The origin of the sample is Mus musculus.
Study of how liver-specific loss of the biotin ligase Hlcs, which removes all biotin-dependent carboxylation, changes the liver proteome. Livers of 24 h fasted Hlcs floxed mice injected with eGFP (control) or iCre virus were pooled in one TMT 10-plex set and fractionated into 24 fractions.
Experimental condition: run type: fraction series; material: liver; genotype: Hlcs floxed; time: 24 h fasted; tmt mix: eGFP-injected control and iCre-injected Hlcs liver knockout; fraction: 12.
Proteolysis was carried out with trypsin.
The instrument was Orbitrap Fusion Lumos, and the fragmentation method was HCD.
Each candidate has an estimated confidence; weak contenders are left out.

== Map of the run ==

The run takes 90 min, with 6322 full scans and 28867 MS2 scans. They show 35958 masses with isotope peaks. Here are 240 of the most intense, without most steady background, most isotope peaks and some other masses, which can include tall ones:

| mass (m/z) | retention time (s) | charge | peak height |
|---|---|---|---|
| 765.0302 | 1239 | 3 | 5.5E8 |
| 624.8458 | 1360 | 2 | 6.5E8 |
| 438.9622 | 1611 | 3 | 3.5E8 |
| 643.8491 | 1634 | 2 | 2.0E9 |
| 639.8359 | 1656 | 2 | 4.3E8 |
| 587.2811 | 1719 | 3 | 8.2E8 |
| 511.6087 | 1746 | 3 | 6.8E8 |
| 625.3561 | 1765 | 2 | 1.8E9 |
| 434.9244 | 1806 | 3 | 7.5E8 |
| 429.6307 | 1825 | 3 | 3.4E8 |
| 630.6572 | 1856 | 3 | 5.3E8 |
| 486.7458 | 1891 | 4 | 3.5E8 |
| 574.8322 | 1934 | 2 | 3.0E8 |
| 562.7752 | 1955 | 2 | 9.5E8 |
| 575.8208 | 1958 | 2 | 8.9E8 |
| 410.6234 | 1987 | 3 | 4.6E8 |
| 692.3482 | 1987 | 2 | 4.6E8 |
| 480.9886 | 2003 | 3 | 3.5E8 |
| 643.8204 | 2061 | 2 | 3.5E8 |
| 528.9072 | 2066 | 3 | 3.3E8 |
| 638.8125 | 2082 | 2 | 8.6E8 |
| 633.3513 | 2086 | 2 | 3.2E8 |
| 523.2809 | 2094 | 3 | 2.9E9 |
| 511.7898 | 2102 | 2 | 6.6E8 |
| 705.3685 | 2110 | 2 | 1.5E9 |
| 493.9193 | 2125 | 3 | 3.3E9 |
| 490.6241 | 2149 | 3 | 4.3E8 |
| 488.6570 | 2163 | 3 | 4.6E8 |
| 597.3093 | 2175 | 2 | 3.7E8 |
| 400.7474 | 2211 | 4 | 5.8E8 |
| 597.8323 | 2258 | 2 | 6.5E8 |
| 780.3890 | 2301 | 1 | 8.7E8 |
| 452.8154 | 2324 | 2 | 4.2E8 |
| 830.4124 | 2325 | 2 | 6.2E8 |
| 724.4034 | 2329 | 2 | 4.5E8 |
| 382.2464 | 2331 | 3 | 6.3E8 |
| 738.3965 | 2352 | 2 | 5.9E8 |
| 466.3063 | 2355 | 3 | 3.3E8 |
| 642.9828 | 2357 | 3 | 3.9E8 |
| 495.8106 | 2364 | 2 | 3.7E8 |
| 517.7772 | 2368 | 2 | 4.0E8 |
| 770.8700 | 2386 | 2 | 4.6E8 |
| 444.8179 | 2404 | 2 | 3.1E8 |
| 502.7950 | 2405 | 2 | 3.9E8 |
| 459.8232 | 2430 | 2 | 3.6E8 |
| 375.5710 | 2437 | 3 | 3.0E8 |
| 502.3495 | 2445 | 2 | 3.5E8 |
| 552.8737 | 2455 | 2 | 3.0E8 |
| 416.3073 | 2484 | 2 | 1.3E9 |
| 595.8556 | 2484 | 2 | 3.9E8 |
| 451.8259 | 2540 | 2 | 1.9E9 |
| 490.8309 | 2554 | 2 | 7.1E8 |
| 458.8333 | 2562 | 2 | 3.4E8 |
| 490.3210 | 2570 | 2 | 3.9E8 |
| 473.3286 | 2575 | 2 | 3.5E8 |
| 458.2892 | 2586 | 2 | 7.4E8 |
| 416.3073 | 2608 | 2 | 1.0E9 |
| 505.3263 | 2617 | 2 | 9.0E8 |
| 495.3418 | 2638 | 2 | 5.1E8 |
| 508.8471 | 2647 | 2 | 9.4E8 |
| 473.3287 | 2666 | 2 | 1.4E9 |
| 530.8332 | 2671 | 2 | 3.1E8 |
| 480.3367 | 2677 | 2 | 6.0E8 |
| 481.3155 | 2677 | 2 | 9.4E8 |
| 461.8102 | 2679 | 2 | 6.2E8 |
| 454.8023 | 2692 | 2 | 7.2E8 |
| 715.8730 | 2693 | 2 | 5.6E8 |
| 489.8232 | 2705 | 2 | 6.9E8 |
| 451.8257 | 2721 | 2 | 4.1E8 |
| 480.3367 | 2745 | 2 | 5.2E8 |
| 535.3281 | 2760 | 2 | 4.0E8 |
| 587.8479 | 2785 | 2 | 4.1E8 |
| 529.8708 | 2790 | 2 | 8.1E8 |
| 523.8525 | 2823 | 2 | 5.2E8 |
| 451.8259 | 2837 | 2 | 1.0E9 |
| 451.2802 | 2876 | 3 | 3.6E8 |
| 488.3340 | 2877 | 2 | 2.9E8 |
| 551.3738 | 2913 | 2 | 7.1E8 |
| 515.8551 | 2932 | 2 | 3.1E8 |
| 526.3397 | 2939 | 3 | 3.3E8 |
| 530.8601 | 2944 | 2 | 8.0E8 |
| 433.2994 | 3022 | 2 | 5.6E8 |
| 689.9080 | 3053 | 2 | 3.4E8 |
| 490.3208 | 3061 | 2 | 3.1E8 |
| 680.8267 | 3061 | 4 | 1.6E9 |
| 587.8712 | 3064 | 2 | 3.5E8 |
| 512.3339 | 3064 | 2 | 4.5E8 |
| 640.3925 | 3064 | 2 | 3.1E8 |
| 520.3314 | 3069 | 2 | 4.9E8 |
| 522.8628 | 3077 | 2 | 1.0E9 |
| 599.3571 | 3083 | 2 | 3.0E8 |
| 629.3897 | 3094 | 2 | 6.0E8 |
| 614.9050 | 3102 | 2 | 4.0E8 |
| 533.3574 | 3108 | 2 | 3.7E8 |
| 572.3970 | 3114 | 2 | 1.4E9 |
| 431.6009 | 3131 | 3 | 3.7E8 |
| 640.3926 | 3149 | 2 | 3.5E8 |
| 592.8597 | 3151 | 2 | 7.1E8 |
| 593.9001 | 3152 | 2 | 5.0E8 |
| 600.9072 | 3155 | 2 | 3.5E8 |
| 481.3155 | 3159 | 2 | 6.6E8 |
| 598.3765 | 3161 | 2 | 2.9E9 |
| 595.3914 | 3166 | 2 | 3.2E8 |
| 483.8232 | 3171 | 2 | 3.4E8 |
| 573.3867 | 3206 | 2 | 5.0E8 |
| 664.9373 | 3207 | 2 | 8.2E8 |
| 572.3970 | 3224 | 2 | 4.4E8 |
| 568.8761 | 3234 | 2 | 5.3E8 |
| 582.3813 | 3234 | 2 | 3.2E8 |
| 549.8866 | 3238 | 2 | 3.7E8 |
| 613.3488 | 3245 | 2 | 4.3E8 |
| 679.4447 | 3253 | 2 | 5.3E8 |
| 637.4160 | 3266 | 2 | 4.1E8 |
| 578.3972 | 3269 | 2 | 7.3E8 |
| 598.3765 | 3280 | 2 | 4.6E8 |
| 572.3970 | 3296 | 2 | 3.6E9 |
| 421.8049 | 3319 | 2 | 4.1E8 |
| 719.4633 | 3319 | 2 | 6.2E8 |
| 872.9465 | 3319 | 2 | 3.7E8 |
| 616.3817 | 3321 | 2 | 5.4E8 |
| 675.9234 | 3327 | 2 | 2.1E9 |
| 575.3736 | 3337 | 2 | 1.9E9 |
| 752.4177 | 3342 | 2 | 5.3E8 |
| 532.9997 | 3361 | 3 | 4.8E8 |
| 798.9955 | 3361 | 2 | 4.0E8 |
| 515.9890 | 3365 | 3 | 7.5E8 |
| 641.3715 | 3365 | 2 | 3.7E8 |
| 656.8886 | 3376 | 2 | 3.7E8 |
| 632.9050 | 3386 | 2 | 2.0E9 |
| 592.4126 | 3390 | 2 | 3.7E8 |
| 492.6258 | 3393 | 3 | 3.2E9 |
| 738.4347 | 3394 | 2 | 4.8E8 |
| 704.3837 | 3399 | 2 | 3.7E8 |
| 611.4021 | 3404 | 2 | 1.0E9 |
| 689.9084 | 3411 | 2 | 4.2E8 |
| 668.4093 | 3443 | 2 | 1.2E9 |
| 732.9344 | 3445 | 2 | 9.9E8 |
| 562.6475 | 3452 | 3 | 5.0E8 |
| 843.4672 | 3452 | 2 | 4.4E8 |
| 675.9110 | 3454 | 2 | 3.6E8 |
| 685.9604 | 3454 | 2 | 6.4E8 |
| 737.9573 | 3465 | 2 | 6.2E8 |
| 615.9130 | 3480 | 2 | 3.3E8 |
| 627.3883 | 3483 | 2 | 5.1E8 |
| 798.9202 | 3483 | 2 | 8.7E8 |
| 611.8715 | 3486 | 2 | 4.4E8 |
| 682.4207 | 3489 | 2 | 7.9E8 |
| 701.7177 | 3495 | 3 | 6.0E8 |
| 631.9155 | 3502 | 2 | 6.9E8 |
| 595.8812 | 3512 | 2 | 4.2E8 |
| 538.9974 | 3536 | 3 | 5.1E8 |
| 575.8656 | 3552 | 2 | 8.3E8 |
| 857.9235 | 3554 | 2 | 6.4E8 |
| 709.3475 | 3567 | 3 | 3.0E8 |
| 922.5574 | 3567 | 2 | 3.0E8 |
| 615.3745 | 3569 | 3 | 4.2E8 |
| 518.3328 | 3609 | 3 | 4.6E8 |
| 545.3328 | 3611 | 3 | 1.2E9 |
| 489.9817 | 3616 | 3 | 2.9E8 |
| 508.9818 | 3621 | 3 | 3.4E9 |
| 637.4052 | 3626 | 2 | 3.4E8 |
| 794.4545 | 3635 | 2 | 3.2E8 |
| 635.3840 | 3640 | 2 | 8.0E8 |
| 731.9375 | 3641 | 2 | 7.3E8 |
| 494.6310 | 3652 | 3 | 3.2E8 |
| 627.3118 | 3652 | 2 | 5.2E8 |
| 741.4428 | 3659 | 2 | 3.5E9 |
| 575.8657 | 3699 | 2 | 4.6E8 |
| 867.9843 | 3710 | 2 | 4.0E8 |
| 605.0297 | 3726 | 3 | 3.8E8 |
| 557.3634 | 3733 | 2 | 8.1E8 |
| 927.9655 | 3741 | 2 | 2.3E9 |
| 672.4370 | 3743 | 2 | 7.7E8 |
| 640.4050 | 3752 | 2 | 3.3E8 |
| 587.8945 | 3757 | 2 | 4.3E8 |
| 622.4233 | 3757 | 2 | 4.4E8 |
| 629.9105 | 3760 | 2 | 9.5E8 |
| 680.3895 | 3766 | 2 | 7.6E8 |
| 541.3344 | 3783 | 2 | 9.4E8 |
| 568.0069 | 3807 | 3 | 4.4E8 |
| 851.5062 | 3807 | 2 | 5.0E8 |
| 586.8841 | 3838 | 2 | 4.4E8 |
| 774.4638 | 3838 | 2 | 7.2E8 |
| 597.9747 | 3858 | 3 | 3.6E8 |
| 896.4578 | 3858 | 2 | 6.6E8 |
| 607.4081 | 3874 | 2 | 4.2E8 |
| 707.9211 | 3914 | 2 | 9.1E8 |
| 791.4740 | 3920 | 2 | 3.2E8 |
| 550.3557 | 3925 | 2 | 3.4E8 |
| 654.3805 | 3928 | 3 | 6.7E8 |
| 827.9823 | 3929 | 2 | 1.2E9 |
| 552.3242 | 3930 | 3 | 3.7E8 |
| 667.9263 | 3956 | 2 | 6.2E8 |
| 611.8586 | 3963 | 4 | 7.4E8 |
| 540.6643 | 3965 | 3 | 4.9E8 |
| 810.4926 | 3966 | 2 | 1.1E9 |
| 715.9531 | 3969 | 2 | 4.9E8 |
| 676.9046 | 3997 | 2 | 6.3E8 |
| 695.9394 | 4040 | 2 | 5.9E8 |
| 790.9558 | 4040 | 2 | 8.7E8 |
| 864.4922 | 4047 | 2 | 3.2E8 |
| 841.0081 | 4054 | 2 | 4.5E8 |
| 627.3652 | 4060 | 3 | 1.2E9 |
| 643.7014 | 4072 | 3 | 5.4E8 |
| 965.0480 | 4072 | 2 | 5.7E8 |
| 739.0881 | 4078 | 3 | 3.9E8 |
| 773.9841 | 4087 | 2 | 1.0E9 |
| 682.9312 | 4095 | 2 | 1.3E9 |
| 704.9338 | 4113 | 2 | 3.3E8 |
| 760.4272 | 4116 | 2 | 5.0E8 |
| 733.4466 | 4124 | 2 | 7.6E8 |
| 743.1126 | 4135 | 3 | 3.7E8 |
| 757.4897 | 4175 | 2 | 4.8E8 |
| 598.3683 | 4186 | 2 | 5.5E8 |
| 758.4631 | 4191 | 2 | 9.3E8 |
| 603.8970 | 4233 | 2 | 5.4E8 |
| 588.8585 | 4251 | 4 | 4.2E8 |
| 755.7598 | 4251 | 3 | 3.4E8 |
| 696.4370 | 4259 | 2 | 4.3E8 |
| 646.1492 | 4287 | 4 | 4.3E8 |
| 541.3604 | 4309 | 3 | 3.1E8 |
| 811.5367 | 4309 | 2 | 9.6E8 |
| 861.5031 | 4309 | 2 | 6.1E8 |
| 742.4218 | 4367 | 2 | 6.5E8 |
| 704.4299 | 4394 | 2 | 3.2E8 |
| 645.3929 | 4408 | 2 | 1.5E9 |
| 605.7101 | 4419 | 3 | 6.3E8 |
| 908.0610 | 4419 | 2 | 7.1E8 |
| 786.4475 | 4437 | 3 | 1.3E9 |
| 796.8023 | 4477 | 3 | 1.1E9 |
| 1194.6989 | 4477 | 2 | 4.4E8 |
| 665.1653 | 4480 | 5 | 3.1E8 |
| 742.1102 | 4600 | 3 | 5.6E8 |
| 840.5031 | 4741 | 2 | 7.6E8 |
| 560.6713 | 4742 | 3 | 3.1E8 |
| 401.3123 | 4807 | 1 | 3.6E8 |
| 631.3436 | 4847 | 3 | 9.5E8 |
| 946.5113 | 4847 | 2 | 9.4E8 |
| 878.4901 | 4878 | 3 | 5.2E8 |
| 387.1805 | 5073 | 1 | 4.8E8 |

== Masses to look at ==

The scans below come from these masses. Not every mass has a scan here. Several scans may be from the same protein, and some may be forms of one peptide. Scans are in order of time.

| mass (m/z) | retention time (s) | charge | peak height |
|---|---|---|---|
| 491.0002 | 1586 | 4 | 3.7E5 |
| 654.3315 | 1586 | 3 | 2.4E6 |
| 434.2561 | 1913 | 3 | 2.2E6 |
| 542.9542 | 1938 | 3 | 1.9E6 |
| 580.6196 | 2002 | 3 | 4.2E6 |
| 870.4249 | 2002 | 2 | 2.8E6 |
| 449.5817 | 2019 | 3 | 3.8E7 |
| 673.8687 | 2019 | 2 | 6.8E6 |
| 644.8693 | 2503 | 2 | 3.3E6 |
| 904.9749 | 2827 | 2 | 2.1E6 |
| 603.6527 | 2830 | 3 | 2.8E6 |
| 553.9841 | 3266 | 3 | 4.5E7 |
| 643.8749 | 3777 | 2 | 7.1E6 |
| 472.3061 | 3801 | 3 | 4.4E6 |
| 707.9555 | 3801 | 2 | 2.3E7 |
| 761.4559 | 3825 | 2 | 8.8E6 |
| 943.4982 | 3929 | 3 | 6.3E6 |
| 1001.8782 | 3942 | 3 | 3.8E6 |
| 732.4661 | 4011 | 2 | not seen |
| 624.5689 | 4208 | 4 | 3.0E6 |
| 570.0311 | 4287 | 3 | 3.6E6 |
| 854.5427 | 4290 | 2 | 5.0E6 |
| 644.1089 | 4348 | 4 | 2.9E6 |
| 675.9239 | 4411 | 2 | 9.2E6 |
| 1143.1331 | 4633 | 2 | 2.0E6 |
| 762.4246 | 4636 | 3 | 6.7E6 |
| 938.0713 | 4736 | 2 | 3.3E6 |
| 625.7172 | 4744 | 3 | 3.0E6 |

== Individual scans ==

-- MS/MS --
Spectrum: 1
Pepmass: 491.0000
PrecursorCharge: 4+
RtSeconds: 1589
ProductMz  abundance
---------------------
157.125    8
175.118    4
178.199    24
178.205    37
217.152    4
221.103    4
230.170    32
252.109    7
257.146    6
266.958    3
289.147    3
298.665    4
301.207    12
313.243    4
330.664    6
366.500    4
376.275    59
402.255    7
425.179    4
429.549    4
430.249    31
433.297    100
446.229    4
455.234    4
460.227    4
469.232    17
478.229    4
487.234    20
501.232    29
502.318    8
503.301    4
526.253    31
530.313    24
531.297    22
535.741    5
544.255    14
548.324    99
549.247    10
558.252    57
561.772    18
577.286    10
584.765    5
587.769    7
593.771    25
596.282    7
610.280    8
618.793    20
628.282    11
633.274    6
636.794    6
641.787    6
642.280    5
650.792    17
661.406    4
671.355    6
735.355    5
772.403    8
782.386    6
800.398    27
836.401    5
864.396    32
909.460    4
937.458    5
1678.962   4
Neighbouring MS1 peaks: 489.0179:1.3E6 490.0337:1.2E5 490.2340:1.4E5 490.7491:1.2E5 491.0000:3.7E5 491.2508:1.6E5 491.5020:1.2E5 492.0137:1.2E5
ID: (+229.16)-AEM(+15.99)TGEHNANLN(+0.98)GK(+229.16)
Match probability: 90%
Other candidates: n/a
From: Apolipoprotein B-100 (Apob, E9Q414)
Labelled peaks:
y1 376.275
y2 433.297
y2++ 217.152
y3 548.324
y4 661.406
b1 301.207
b2 430.249
b3 577.286
b5 735.355
b6 864.396
b7++ 501.232
b8++ 558.252
b9++ 593.771
b10++ 650.792
y3-H2O 530.313
y3-NH3 531.297
b5-CH4SO 671.355
b6-CH4SO 800.398
b7-CH4SO 937.458
b8-H2O++ 549.247
b9-H2O++ 584.765
b10-H2O++ 641.787
b10-NH3++ 642.280
a2 402.255
a6 836.401
internal-HN 252.109
internal-TGEH 425.179
whole tag 230.170

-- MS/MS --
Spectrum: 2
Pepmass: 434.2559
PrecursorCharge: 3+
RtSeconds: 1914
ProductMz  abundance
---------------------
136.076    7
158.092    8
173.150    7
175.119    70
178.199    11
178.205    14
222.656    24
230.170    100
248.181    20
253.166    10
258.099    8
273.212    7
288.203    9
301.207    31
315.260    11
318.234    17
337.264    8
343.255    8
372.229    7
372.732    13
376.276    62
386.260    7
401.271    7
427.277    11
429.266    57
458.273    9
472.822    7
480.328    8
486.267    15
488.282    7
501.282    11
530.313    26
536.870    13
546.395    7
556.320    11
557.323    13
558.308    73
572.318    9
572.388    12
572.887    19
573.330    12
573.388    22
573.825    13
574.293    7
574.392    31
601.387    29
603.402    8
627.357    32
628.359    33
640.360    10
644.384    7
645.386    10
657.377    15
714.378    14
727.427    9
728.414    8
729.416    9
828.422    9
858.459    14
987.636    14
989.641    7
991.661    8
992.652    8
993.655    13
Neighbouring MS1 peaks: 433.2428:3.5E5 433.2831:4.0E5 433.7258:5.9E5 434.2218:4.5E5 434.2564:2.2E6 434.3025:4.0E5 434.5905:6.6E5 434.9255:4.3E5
ID: (+229.16)-AQEVAELRR
Match probability: 99%
Other candidates: n/a
From: CAP-Gly domain-containing linker protein 1 (Clip1, Q922J3)
Labelled peaks:
y1 175.119
y3++ 222.656
y5 644.384
y6++ 372.229
b1 301.207
b2 429.266
b3 558.308
b4 657.377
b5 728.414
y1-NH3 158.092
y3-NH3 427.277
y4-NH3 556.320
y5-NH3 627.357
a1 273.212
a2 401.271
a3 530.313
whole tag 230.170

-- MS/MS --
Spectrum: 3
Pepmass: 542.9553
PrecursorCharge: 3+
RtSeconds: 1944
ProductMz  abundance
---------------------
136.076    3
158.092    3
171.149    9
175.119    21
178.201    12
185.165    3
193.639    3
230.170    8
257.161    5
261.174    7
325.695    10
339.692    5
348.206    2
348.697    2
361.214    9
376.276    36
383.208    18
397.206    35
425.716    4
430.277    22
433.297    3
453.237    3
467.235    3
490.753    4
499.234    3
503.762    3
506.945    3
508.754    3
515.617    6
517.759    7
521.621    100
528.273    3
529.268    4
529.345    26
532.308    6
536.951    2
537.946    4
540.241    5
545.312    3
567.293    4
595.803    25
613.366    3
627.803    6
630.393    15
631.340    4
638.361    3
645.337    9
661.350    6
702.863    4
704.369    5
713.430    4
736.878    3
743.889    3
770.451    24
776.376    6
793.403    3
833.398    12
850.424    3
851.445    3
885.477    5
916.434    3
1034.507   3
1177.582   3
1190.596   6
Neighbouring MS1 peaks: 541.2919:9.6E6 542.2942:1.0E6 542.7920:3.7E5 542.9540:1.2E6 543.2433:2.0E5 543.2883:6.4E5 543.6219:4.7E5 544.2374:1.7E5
ID: (+229.16)-RYEDGM(+15.99)TVGVVR
Match probability: 99%
Other candidates: n/a
From: Fibulin-1 (Fbln1, Q08879)
Labelled peaks:
y1 175.119
y4 430.277
y5 529.345
y6 630.393
b1++ 193.639
b3++ 339.692
b4 793.403
b4++ 397.206
b5 850.424
b5++ 425.716
b6++ 499.234
b9++ 627.803
y1-NH3 158.092
y2-NH3 257.161
y6-NH3 613.366
y7-CH4SO 713.430
y8-CH4SO 770.451
y9-CH4SO 885.477
y11-CH4SO 1177.582
b2-NH3 532.308
b3-NH3 661.350
b4-NH3 776.376
b5-NH3 833.398
b7-CH4SO 1034.507
b9-CH4SO 1190.596
parent-CH4SO+++ 521.621
parent-H2O+++ 536.951
immonium Y 136.076
whole tag 230.170

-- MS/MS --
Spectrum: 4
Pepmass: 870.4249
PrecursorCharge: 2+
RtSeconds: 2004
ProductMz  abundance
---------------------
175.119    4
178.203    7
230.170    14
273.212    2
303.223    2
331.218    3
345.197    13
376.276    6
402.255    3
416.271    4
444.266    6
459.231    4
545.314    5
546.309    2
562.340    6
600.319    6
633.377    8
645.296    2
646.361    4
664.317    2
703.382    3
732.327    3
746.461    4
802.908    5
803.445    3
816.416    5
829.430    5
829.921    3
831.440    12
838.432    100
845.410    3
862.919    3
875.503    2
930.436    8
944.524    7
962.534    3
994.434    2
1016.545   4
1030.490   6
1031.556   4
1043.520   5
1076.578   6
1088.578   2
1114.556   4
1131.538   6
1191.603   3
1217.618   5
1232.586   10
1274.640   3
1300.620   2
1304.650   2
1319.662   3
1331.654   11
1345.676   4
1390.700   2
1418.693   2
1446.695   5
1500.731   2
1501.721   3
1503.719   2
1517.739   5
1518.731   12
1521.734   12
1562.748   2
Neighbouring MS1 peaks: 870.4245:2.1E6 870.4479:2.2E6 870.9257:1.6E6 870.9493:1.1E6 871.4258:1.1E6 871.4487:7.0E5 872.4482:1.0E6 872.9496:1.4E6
ID: (+229.16)-DVTTGQLSGESNM(+15.99)R
Match probability: 99%
Other candidates: n/a
From: Apolipoprotein B-100 (Apob, E9Q414)
Labelled peaks:
y1 175.119
b1 345.197
b2 444.266
b3 545.314
b4 646.361
b5 703.382
b6 831.440
b7 944.524
b8 1031.556
b9 1088.578
b10 1217.618
b11 1304.650
b12 1418.693
y4-CH4SO 459.231
y6-CH4SO 645.296
y7-CH4SO 732.327
y8-CH4SO 845.410
y10-CH4SO 1030.490
y11-CH4SO 1131.538
y12-CH4SO 1232.586
y13-CH4SO 1331.654
a2 416.271
a6 803.445
a12 1390.700
whole tag 230.170
Likely also present: (+229.16)-TAM(+15.99)DNSEIAGEK(+229.16) (2+, m/z 870.45): y1 376.276, b2 402.255, y3 562.340, y4 633.377, b4 664.317, y5 746.461, y6 875.503, y7 962.534, b7 994.434, y8 1076.578, y9 1191.603

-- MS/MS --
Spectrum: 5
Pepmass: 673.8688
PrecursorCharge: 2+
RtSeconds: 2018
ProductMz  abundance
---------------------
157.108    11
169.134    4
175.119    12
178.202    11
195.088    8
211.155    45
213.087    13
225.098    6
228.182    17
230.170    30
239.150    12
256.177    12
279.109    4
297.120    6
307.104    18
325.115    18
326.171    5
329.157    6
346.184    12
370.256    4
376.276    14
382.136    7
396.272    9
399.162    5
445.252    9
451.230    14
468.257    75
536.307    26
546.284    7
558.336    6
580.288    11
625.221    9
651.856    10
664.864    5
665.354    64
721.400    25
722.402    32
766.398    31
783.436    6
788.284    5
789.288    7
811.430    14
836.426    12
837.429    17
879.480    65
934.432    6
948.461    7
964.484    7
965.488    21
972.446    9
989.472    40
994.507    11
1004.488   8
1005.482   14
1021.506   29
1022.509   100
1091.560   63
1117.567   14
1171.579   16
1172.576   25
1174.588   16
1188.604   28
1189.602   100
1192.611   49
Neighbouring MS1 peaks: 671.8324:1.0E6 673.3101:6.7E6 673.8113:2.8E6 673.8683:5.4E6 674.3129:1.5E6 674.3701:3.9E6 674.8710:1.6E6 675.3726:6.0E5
ID: RVPDITEC(+57.02)K(+229.16)
Match probability: 99%
Other candidates: n/a
From: NADH dehydrogenase [ubiquinone] 1 beta subcomplex subunit 10 (Ndufb10, Q9DCS9)
Labelled peaks:
y1 376.276
y2 536.307
y3 665.354
y4 766.398
y5 879.480
y6 994.507
y7 1091.560
y7++ 546.284
b2 256.177
b4 468.257
b7 811.430
b2-NH3 239.150
b4-NH3 451.230
a2 228.182
a7 783.436
parent-H2O++ 664.864
internal-PDI 326.171
whole tag 230.170

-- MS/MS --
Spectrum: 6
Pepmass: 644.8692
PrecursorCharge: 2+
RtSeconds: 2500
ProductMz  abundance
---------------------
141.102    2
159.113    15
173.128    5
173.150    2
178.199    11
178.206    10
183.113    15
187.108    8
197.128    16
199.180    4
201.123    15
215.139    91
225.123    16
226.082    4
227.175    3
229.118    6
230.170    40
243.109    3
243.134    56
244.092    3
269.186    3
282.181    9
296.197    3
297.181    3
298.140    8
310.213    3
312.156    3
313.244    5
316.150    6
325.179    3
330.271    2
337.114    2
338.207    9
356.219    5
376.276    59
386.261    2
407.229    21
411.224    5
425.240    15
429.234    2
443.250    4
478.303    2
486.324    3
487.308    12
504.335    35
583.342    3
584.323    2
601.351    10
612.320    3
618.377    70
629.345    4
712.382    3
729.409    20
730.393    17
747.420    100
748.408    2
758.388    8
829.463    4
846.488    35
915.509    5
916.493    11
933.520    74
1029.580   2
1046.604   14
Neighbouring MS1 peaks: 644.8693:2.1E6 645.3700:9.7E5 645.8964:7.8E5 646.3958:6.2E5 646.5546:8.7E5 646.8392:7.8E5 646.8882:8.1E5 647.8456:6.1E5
ID: ELLSVENQK(+229.16)
Match probability: 99%
Other candidates: n/a
From: CAP-Gly domain-containing linker protein 1 (Clip1, Q922J3)
Labelled peaks:
y1 376.276
y2 504.335
y3 618.377
y4 747.420
y5 846.488
y6 933.520
y7 1046.604
b2 243.134
b3 356.219
b4 443.250
y2-H2O 486.324
y2-NH3 487.308
y3-NH3 601.351
y4-H2O 729.409
y4-NH3 730.393
y5-NH3 829.463
y6-H2O 915.509
y6-NH3 916.493
y7-NH3 1029.580
b2-H2O 225.123
b3-H2O 338.207
b4-H2O 425.240
a2 215.139
internal-SV-CO 159.113
internal-LS-CO 173.128
internal-LS-H2O 183.113
internal-SV 187.108
internal-LL-CO 199.180
internal-LS 201.123
internal-EN-H2O 226.082
internal-LL 227.175
internal-VE 229.118
internal-NQ 243.109
internal-EN 244.092
internal-SVE-H2O 298.140
internal-SVE 316.150
internal-LSVE 429.234
whole tag 230.170

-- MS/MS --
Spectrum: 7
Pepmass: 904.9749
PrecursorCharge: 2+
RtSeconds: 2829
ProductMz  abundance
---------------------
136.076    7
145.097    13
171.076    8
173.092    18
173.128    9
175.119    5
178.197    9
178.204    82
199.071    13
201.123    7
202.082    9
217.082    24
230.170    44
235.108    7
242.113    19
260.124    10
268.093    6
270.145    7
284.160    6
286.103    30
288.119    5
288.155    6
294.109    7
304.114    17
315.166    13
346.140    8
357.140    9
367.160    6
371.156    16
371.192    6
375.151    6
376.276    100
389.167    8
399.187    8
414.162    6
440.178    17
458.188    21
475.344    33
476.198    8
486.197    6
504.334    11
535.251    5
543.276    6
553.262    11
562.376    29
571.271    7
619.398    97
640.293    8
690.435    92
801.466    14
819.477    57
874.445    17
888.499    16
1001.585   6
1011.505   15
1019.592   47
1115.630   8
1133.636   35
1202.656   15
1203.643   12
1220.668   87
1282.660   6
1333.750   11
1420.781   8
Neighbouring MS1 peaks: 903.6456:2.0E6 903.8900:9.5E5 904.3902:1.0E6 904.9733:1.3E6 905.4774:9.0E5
ID: TASESISNLSEAGSVK(+229.16)
Match probability: 99%
Other candidates: n/a
From: CAP-Gly domain-containing linker protein 1 (Clip1, Q922J3)
Labelled peaks:
y1 376.276
y2 475.344
y3 562.376
y4 619.398
y5 690.435
y6 819.477
y8 1019.592
y9 1133.636
y10 1220.668
y11 1333.750
y12 1420.781
b2 173.092
b3 260.124
b4 389.167
b5 476.198
y6-H2O 801.466
y7-H2O 888.499
y8-H2O 1001.585
y9-H2O 1115.630
y10-H2O 1202.656
y10-NH3 1203.643
b3-H2O 242.113
b4-H2O 371.156
b5-H2O 458.188
b6-H2O 571.271
a2 145.097
internal-SI-CO 173.128
internal-SE-H2O 199.071
internal-SI 201.123
internal-SN 202.082
internal-SE 217.082
internal-SIS-H2O 270.145
internal-SES-H2O 286.103
internal-ASE 288.119
internal-SIS 288.155
internal-SES 304.114
internal-ISN 315.166
internal-ASES 375.151
whole tag 230.170

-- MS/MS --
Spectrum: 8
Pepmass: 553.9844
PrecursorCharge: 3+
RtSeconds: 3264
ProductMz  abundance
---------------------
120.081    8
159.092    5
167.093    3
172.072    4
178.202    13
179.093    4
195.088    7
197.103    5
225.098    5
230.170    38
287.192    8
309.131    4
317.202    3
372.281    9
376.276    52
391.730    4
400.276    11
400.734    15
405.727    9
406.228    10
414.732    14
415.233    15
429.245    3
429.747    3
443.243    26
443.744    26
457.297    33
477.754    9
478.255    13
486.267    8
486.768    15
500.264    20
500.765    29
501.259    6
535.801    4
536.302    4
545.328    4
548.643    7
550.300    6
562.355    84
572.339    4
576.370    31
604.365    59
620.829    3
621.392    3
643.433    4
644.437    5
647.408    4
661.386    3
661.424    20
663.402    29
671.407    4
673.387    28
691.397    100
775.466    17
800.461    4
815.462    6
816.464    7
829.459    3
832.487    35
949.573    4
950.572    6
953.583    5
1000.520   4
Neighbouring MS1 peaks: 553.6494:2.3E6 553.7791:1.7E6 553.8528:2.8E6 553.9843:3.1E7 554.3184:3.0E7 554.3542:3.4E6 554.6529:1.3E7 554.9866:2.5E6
ID: (+229.16)-GIGFSHGNVWK(+229.16)
Match probability: 99%
Other candidates: n/a
From: Cytochrome P450 2C40 (Cyp2c40, P56657)
Labelled peaks:
y1 376.276
y2 562.355
y3 661.424
y4 775.466
y5 832.487
b1 287.192
b2 400.276
b3 457.297
b4 604.365
b5 691.397
b6++ 414.732
b7++ 443.243
b8++ 500.264
y2-NH3 545.328
y5-NH3 815.462
b5-H2O 673.387
b6-H2O++ 405.727
a2 372.281
a4 576.370
a5 663.402
internal-HG-CO 167.093
internal-GN 172.072
internal-HG 195.088
internal-SH-CO 197.103
internal-SH 225.098
internal-HGN 309.131
immonium F 120.081
immonium W 159.092
whole tag 230.170
b6++ M+1 415.233
b7++ M+1 443.744
y5-NH3 M+1 816.464

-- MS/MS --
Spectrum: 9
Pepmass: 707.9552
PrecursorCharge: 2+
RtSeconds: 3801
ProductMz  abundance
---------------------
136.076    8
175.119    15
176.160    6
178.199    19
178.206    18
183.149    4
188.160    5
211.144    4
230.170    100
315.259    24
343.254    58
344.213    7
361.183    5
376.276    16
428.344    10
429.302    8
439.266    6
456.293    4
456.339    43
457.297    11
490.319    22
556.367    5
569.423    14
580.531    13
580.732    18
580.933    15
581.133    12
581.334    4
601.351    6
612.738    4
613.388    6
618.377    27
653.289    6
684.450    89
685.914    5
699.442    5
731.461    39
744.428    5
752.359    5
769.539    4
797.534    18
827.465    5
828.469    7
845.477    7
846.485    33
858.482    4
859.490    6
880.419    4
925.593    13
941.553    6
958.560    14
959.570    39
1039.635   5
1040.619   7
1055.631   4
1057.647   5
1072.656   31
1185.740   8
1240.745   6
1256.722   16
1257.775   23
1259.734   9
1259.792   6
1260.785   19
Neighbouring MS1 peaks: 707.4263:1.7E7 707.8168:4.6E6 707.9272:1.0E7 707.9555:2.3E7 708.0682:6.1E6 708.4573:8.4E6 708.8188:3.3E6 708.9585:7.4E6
ID: (+229.16)-LILDIQNK(+229.16)
Match probability: 99%
Other candidates: n/a
From: Apolipoprotein B-100 (Apob, E9Q414)
Labelled peaks:
y1 376.276
y2 490.319
y3 618.377
y4 731.461
y5 846.485
y6 959.570
y7 1072.656
b1 343.254
b2 456.339
b3 569.423
b4 684.450
b5 797.534
b6 925.593
b7 1039.635
y3-NH3 601.351
y6-H2O 941.553
y7-NH3 1055.631
a1 315.259
a2 428.344
a5 769.539
parent-NH3++ 699.442
whole tag 230.170

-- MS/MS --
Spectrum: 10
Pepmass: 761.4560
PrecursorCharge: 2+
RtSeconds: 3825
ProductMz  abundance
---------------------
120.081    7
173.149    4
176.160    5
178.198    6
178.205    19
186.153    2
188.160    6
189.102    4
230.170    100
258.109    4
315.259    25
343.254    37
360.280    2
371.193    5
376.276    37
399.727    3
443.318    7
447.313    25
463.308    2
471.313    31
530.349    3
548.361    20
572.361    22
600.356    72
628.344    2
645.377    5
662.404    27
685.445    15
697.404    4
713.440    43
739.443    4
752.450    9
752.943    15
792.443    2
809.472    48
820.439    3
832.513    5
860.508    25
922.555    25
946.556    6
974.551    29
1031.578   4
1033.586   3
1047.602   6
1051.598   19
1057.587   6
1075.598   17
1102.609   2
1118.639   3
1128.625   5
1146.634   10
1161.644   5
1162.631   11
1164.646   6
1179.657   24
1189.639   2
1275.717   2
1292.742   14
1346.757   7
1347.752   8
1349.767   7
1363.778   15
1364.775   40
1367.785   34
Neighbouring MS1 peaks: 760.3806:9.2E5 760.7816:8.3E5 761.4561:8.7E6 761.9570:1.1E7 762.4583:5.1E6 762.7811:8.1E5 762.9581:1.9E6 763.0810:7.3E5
ID: (+229.16)-LQEIFNTAK(+229.16)
Match probability: 99%
Other candidates: n/a
From: Apolipoprotein B-100 (Apob, E9Q414)
Labelled peaks:
y1 376.276
y2 447.313
y3 548.361
y4 662.404
y5 809.472
y6 922.555
y7 1051.598
y8 1179.657
b1 343.254
b2 471.313
b3 600.356
b4 713.440
b5 860.508
b6 974.551
b7 1075.598
b8 1146.634
y3-H2O 530.349
y4-NH3 645.377
y5-NH3 792.443
y7-H2O 1033.586
y8-H2O 1161.644
y8-NH3 1162.631
b7-H2O 1057.587
b8-H2O 1128.625
a1 315.259
a2 443.318
a3 572.361
a4 685.445
a5 832.513
a6 946.556
a7 1047.602
a8 1118.639
parent-H2O++ 752.450
parent-NH3++ 752.943
internal-QE 258.109
internal-QEI 371.193
immonium F 120.081
whole tag 230.170

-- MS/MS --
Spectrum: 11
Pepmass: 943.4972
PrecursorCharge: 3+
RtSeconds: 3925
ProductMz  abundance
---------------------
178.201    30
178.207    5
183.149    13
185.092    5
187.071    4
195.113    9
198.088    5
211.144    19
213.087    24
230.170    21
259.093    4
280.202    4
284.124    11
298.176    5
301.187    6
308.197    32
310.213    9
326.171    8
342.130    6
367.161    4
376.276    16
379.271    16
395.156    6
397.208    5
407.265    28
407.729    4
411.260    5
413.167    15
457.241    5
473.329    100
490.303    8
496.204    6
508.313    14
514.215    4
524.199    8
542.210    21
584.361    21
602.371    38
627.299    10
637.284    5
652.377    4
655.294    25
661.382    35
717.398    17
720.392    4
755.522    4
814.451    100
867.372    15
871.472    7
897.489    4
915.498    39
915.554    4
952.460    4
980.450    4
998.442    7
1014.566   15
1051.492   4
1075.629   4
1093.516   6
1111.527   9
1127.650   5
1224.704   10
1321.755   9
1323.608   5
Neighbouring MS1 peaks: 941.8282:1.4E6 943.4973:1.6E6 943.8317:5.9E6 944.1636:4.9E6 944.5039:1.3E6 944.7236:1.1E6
ID: GTGLQPGEEELPDIAPPLVTPDEPK(+229.16)
Match probability: 99%
Other candidates: n/a
From: Ubiquitin carboxyl-terminal hydrolase 5 (Usp5, P56399)
Labelled peaks:
y1 376.276
y2 473.329
y3 602.371
y4 717.398
y5 814.451
y5++ 407.729
y6 915.498
y7 1014.566
y8 1127.650
y9 1224.704
y10 1321.755
y10++ 661.382
b5 457.241
b10 998.442
b11 1111.527
b13 1323.608
y3-H2O 584.361
y6-H2O 897.489
y10-H2O++ 652.377
b3-H2O 198.088
b11-H2O 1093.516
internal-LP-CO 183.149
internal-PD-CO 185.092
internal-GE 187.071
internal-PP 195.113
internal-LP 211.144
internal-PD 213.087
internal-EE 259.093
internal-PGE 284.124
internal-VTP 298.176
internal-PPL 308.197
internal-PLV 310.213
internal-LPD 326.171
internal-PDE 342.130
internal-PDIA 397.208
internal-PPLV 407.265
internal-PLVT 411.260
internal-PGEE 413.167
internal-PPLVT 508.313
internal-PGEEE 542.210
internal-PGEEEL 655.294
whole tag 230.170

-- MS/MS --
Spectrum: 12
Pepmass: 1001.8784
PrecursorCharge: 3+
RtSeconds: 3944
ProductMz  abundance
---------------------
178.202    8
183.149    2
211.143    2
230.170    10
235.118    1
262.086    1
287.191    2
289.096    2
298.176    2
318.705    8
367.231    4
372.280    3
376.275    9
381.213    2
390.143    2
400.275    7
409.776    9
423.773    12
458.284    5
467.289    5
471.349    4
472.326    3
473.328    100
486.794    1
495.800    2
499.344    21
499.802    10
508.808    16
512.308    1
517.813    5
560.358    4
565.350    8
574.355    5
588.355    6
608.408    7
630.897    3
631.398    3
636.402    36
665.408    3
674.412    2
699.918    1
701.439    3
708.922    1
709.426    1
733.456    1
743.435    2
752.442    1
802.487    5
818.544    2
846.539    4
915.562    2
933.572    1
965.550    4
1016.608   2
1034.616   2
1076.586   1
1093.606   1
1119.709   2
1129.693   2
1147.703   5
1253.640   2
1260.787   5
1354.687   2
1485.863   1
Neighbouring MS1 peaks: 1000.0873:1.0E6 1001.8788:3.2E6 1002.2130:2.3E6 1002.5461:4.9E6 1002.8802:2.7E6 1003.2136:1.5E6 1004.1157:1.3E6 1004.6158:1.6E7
ID: (+229.16)-GLVHPLSTLISSSQTC(+57.02)QYTLDPK(+229.16)
Match probability: 99%
Other candidates: n/a
From: Apolipoprotein B-100 (Apob, E9Q414)
Labelled peaks:
y1 376.275
y2 473.328
y3 588.355
y4 701.439
y5 802.487
y6 965.550
y7 1093.606
y8 1253.640
y9 1354.687
b1 287.191
b2 400.275
b3 499.344
b4 636.402
b4++ 318.705
b5 733.456
b5++ 367.231
b6 846.539
b6++ 423.773
b7 933.572
b7++ 467.289
b8 1034.616
b8++ 517.813
b9 1147.703
b9++ 574.355
b10 1260.787
b10++ 630.897
b11++ 674.412
y7-NH3 1076.586
b7-H2O 915.562
b7-H2O++ 458.284
b8-H2O 1016.608
b8-H2O++ 508.808
b9-H2O 1129.693
b9-H2O++ 565.350
b11-H2O++ 665.408
b12-H2O++ 708.922
b13-H2O++ 752.442
a2 372.280
a3 471.349
a4 608.408
a6 818.544
a9 1119.709
internal-PL-CO 183.149
internal-PL 211.143
internal-HP 235.118
internal-TC(+57.02) 262.086
internal-C(+57.02)Q 289.096
internal-PLS 298.176
internal-QTC(+57.02) 390.143
internal-PLSTL 512.308
whole tag 230.170
b10++ M+1 631.398
b12-H2O++ M+1 709.426

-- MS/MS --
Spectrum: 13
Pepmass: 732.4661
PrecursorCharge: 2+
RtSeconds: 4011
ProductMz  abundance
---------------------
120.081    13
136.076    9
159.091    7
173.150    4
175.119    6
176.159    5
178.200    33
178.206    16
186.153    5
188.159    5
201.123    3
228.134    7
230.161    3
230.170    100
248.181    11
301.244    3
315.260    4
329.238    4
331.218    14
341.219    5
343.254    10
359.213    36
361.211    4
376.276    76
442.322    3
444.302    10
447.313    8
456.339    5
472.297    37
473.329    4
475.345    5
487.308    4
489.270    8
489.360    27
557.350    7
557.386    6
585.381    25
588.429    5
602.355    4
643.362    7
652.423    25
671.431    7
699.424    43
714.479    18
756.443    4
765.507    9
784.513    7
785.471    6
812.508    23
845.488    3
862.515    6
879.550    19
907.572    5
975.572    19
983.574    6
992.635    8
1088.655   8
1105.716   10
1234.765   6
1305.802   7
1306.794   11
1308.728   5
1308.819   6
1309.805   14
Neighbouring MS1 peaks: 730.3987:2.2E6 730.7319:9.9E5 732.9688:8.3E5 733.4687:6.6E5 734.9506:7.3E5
ID: (+229.16)-ELINIYLK(+229.16)
Match probability: 99%
Other candidates: n/a
From: Glycylpeptide N-tetradecanoyltransferase 2 (Nmt2, O70311)
Labelled peaks:
y1 376.276
y2 489.360
y3 652.423
y4 765.507
y5 879.550
y6 992.635
y7 1105.716
b1 359.213
b2 472.297
b3 585.381
b4 699.424
b5 812.508
b6 975.572
b7 1088.655
a1 331.218
a2 444.302
a3 557.386
a4 671.431
a5 784.513
internal-IN 228.134
internal-LIN 341.219
immonium Y 136.076
whole tag 230.170

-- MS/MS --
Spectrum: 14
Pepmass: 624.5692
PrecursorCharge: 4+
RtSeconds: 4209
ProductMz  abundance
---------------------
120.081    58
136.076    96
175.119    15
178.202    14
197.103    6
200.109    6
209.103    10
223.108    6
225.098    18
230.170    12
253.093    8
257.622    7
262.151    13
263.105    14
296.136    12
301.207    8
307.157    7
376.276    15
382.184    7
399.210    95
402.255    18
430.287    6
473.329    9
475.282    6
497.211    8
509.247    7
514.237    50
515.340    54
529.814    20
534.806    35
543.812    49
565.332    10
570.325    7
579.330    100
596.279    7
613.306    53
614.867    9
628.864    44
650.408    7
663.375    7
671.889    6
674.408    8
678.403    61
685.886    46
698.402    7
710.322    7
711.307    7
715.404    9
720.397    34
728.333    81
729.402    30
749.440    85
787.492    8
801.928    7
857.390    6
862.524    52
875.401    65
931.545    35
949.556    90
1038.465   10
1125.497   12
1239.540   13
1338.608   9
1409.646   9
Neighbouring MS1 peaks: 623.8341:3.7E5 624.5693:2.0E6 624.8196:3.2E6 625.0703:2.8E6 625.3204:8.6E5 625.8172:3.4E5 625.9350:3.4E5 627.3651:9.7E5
ID: (+229.16)-ATLYALSHAVNSYFDVDHSR
Match probability: 99%
Other candidates: n/a
From: Apolipoprotein B-100 (Apob, E9Q414)
Labelled peaks:
y1 175.119
y2 262.151
y3 399.210
y3++ 200.109
y4 514.237
y4++ 257.622
y5 613.306
y5++ 307.157
y6 728.333
y7 875.401
y8 1038.465
y9 1125.497
y10 1239.540
y11 1338.608
y12 1409.646
b1 301.207
b2 402.255
b3 515.340
b4 678.403
b5 749.440
b6 862.524
b7 949.556
b8++ 543.812
b9++ 579.330
b10++ 628.864
b11++ 685.886
b12++ 729.402
y3-NH3 382.184
y4-NH3 497.211
y5-NH3 596.279
y6-H2O 710.322
y6-NH3 711.307
y7-H2O 857.390
b7-H2O 931.545
b8-H2O++ 534.806
b9-H2O++ 570.325
b12-H2O++ 720.397
b13-H2O++ 801.928
a4 650.408
internal-SH-CO 197.103
internal-HA 209.103
internal-SH 225.098
internal-DH 253.093
internal-FD 263.105
internal-SHA 296.136
immonium F 120.081
immonium Y 136.076
whole tag 230.170

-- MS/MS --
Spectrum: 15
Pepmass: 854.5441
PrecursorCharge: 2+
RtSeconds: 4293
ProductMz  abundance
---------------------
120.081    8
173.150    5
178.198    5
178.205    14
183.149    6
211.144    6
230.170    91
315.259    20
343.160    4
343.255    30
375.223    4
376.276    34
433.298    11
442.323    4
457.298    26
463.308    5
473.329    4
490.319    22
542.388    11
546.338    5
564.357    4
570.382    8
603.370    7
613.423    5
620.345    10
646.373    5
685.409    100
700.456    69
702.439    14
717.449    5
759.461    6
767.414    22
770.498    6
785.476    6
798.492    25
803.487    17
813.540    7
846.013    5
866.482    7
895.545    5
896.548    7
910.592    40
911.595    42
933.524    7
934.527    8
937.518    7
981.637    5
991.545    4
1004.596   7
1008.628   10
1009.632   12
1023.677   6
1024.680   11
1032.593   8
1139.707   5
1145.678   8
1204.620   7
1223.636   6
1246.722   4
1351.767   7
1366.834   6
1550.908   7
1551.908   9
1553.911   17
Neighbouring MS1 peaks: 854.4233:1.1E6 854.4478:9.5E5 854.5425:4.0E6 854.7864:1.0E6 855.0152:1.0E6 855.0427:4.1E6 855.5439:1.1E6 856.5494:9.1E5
ID: (+229.16)-INIDIPLPLGGK(+229.16)
Match probability: 99%
Other candidates: n/a
From: Apolipoprotein B-100 (Apob, E9Q414)
Labelled peaks:
y1 376.276
y2 433.298
y3 490.319
y5 700.456
y6 813.540
y7 910.592
y8 1023.677
b1 343.255
b2 457.298
b3 570.382
b4 685.409
b5 798.492
b6 895.545
b7 1008.628
a1 315.259
a3 542.388
a5 770.498
internal-IP-CO 183.149
internal-IP 211.144
internal-NID 343.160
whole tag 230.170
y7 M+1 911.595
b7 M+1 1009.632

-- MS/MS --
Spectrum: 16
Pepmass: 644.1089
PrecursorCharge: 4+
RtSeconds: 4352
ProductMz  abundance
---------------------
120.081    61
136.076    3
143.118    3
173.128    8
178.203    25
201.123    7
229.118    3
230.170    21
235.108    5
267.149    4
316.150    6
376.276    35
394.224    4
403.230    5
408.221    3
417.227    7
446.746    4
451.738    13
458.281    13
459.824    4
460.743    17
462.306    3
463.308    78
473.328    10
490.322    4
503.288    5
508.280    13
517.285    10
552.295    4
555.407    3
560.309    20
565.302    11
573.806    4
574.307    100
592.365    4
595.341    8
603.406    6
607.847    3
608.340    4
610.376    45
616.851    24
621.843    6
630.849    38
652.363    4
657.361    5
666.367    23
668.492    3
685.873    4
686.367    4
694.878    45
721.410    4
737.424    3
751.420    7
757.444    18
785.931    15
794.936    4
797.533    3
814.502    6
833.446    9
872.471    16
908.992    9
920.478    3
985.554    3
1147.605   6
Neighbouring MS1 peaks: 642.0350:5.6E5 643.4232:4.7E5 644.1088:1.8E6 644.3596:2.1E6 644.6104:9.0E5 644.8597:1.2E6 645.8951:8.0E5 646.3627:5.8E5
ID: (+229.16)-LDHTHSLNIAGLSLDFFSK(+229.16)
Match probability: 99%
Other candidates: n/a
From: Apolipoprotein B-100 (Apob, E9Q414)
Labelled peaks:
y1 376.276
y2 463.308
y3 610.376
y4 757.444
y5 872.471
y6 985.554
b2 458.281
b3 595.341
b5 833.446
b5++ 417.227
b6 920.478
b6++ 460.743
b7++ 517.285
b8 1147.605
b8++ 574.307
b9++ 630.849
b10++ 666.367
b11++ 694.878
b12++ 751.420
b13++ 794.936
b15++ 908.992
y3-H2O 592.365
b5-H2O++ 408.221
b6-H2O++ 451.738
b7-H2O++ 508.280
b8-H2O++ 565.302
b11-H2O++ 685.873
b11-NH3++ 686.367
b13-H2O++ 785.931
internal-SL-CO 173.128
internal-SL 201.123
internal-LD 229.118
internal-FS 235.108
internal-SLD 316.150
immonium F 120.081
whole tag 230.170

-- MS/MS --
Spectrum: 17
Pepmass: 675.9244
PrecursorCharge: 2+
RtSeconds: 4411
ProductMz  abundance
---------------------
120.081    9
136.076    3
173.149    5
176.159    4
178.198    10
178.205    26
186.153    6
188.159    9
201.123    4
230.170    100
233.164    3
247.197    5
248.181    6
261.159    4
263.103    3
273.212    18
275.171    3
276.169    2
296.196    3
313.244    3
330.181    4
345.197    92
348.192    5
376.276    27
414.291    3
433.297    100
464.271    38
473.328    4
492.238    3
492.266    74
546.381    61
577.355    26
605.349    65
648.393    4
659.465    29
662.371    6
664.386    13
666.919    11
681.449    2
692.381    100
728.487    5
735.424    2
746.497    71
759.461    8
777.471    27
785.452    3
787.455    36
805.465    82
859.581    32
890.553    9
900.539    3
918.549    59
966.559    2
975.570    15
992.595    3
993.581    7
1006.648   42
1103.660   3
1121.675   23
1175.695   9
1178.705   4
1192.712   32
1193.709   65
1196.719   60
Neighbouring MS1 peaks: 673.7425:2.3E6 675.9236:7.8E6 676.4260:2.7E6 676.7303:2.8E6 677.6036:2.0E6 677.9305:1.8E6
ID: (+229.16)-DFLSLIGK(+229.16)
Match probability: 99%
Other candidates: n/a
From: Cytochrome P450 2C40 (Cyp2c40, P56657)
Labelled peaks:
y1 376.276
y2 433.297
y3 546.381
y4 659.465
y5 746.497
y6 859.581
y7 1006.648
b1 345.197
b2 492.266
b3 605.349
b4 692.381
b5 805.465
b6 918.549
b7 975.570
y5-H2O 728.487
b5-H2O 787.455
b6-H2O 900.539
a2 464.271
a3 577.355
a4 664.386
a5 777.471
a6 890.553
parent-H2O++ 666.919
internal-LS 201.123
internal-FL-CO 233.164
internal-FL 261.159
internal-FLS-H2O 330.181
internal-FLS 348.192
immonium F 120.081
whole tag 230.170

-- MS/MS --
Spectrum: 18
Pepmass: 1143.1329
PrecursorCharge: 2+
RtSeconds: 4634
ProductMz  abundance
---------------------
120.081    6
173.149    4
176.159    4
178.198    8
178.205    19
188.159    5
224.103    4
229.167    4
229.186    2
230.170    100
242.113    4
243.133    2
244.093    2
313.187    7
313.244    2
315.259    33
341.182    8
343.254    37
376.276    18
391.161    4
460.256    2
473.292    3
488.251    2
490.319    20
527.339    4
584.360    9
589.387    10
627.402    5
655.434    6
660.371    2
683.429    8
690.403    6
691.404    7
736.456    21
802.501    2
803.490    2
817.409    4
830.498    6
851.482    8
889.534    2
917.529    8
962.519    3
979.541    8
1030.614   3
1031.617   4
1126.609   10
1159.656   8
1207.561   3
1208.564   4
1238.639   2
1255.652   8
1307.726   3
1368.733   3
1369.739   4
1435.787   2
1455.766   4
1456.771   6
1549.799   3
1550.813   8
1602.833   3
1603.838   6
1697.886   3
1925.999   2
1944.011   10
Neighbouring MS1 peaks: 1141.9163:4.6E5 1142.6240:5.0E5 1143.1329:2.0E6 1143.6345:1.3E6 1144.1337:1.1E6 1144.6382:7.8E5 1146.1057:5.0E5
ID: (+229.16)-LPSGVFSLEFQDFVNK(+229.16)
Match probability: 99%
Other candidates: n/a
From: Dual specificity mitogen-activated protein kinase kinase 1 (Map2k1, P31938)
Labelled peaks:
y1 376.276
y2 490.319
y3 589.387
y4 736.456
y5 851.482
y6 979.541
y7 1126.609
y8 1255.652
y9 1368.733
y10 1455.766
y11 1602.833
b1 343.254
b3 527.339
b4 584.360
b5 683.429
b6 830.498
b7 917.529
b8 1030.614
b9 1159.656
b12 1549.799
y2-NH3 473.292
y6-NH3 962.519
y15-NH3 1925.999
a1 315.259
a5 655.434
a6 802.501
a7 889.534
internal-PSG-H2O 224.103
internal-PSG 242.113
internal-LE 243.133
internal-QD 244.093
internal-PSGV 341.182
internal-FQD 391.161
internal-PSGVF 488.251
immonium F 120.081
whole tag 230.170
b8 M+1 1031.617
y9 M+1 1369.739
y10 M+1 1456.771

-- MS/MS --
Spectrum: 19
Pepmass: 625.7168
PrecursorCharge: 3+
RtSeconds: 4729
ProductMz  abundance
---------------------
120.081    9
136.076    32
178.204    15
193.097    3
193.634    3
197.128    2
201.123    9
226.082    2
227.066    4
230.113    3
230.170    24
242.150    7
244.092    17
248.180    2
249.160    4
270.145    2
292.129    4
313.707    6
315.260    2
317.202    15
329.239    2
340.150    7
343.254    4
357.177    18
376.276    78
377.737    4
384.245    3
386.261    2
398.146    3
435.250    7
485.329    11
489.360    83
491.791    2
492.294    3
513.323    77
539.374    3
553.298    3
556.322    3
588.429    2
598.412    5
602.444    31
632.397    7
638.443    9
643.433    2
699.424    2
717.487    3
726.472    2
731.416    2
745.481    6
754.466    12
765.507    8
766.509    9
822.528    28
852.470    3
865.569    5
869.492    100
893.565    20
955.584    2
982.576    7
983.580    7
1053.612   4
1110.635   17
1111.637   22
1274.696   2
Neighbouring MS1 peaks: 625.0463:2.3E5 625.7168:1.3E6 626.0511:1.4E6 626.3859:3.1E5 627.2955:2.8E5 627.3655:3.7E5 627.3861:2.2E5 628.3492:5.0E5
ID: (+229.16)-SPVLQDIAGYLLK(+229.16)
Match probability: 99%
Other candidates: n/a
From: Apolipoprotein B-100 (Apob, E9Q414)
Labelled peaks:
y1 376.276
y2 489.360
y3 602.444
y4 765.507
y5 822.528
y6 893.565
b1 317.202
b3 513.323
b5 754.466
b6 869.492
b7 982.576
b8 1053.612
b9 1110.635
b6-NH3 852.470
a2 386.261
a3 485.329
a5 726.472
internal-PV 197.128
internal-LQ 242.150
internal-QD 244.092
internal-AGY 292.129
internal-LQD 357.177
internal-PVLQD 553.298
immonium Y 136.076
whole tag 230.170
b7 M+1 983.580
b9 M+1 1111.637

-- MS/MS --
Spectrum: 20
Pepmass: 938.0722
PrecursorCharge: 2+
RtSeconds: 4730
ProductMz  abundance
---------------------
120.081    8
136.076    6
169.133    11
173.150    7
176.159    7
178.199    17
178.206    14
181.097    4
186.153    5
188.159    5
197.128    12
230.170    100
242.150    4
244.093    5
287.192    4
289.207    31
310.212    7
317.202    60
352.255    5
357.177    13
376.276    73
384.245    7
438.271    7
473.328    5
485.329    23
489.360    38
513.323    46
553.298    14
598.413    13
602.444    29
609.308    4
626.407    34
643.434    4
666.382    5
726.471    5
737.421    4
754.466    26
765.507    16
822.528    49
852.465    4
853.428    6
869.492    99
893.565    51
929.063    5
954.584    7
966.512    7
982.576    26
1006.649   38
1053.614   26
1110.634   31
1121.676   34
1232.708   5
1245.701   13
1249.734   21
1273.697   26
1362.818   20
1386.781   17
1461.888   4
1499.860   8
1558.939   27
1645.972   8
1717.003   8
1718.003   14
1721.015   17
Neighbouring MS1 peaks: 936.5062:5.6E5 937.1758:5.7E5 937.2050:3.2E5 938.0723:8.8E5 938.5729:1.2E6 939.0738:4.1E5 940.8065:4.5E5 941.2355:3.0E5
Same neutral mass as scan 19, at another charge and at about the same time. The peaks in common include scan 19's b8, b9, y1, y2, y3, y4, y5 and y6.
ID: (+229.16)-SPVLQDIAGYLLK(+229.16)
Match probability: 99%
Other candidates: n/a
From: Apolipoprotein B-100 (Apob, E9Q414)
Labelled peaks:
y1 376.276
y2 489.360
y3 602.444
y4 765.507
y5 822.528
y6 893.565
y7 1006.649
y8 1121.676
y9 1249.734
y10 1362.818
y11 1461.888
y12 1558.939
b1 317.202
b3 513.323
b4 626.407
b5 754.466
b6 869.492
b7 982.576
b8 1053.614
b9 1110.634
b10 1273.697
b11 1386.781
b12 1499.860
y9-NH3 1232.708
b6-NH3 852.465
a1 289.207
a3 485.329
a4 598.413
a5 726.471
a7 954.584
a10 1245.701
parent-H2O++ 929.063
internal-PV-CO 169.133
internal-PV 197.128
internal-LQ 242.150
internal-QD 244.093
internal-PVL 310.212
internal-LQD 357.177
internal-PVLQ 438.271
internal-PVLQD 553.298
internal-PVLQDI 666.382
immonium Y 136.076
whole tag 230.170

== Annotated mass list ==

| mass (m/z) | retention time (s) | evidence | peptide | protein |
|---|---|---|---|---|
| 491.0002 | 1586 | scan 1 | (+229.16)-AEM(+15.99)TGEHNANLN(+0.98)GK(+229.16) | Apob |
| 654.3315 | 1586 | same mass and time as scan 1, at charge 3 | (+229.16)-AEM(+15.99)TGEHNANLN(+0.98)GK(+229.16) | Apob |
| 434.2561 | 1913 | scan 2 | (+229.16)-AQEVAELRR | Clip1 |
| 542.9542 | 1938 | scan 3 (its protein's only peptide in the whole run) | (+229.16)-RYEDGM(+15.99)TVGVVR | Fbln1 (rests on one peptide) |
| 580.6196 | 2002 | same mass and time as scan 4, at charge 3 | (+229.16)-DVTTGQLSGESNM(+15.99)R | Apob |
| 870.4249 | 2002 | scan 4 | (+229.16)-DVTTGQLSGESNM(+15.99)R | Apob |
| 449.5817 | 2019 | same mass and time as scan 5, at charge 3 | RVPDITEC(+57.02)K(+229.16) | Ndufb10 |
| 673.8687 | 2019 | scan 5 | RVPDITEC(+57.02)K(+229.16) | Ndufb10 |
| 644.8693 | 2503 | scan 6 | ELLSVENQK(+229.16) | Clip1 |
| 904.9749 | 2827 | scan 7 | TASESISNLSEAGSVK(+229.16) | Clip1 |
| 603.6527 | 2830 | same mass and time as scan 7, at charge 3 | TASESISNLSEAGSVK(+229.16) | Clip1 |
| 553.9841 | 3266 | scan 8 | (+229.16)-GIGFSHGNVWK(+229.16) | Cyp2c40 |
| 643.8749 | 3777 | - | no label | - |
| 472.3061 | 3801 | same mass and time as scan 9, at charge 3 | (+229.16)-LILDIQNK(+229.16) | Apob |
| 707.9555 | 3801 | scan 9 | (+229.16)-LILDIQNK(+229.16) | Apob |
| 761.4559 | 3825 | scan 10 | (+229.16)-LQEIFNTAK(+229.16) | Apob |
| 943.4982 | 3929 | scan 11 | GTGLQPGEEELPDIAPPLVTPDEPK(+229.16) | Usp5 |
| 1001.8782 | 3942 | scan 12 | (+229.16)-GLVHPLSTLISSSQTC(+57.02)QYTLDPK(+229.16) | Apob |
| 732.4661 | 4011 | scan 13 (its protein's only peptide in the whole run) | (+229.16)-ELINIYLK(+229.16) | Nmt2 (rests on one peptide) |
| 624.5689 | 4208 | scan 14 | (+229.16)-ATLYALSHAVNSYFDVDHSR | Apob |
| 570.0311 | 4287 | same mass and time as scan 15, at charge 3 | (+229.16)-INIDIPLPLGGK(+229.16) | Apob |
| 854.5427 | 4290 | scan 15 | (+229.16)-INIDIPLPLGGK(+229.16) | Apob |
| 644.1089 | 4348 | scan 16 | (+229.16)-LDHTHSLNIAGLSLDFFSK(+229.16) | Apob |
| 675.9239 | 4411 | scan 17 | (+229.16)-DFLSLIGK(+229.16) | Cyp2c40 |
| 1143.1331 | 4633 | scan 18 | (+229.16)-LPSGVFSLEFQDFVNK(+229.16) | Map2k1 |
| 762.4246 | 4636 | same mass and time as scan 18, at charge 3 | (+229.16)-LPSGVFSLEFQDFVNK(+229.16) | Map2k1 |
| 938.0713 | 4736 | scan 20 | (+229.16)-SPVLQDIAGYLLK(+229.16) | Apob |
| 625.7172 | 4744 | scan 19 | (+229.16)-SPVLQDIAGYLLK(+229.16) | Apob |

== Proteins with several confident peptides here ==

- Scans 1, 4, 9, 10, 12, 14, 15, 16, 19 and 20: 9 peptides of Apolipoprotein B-100 (Apob, E9Q414). These scans cover residues 230-252, 426-434, 440-472, 1092-1099, 1294-1305, 1508-1521, 1751-1769 and 3009-3022 of its 4505 residues.
- Scans 2, 6 and 7: 3 peptides of CAP-Gly domain-containing linker protein 1 (Clip1, Q922J3). These scans cover residues 190-205, 476-484 and 1095-1103 of its 1391 residues.
- Scans 8 and 17: 2 peptides of Cytochrome P450 2C40 (Cyp2c40, P56657). These scans cover residues 111-121 and 193-200 of its 491 residues.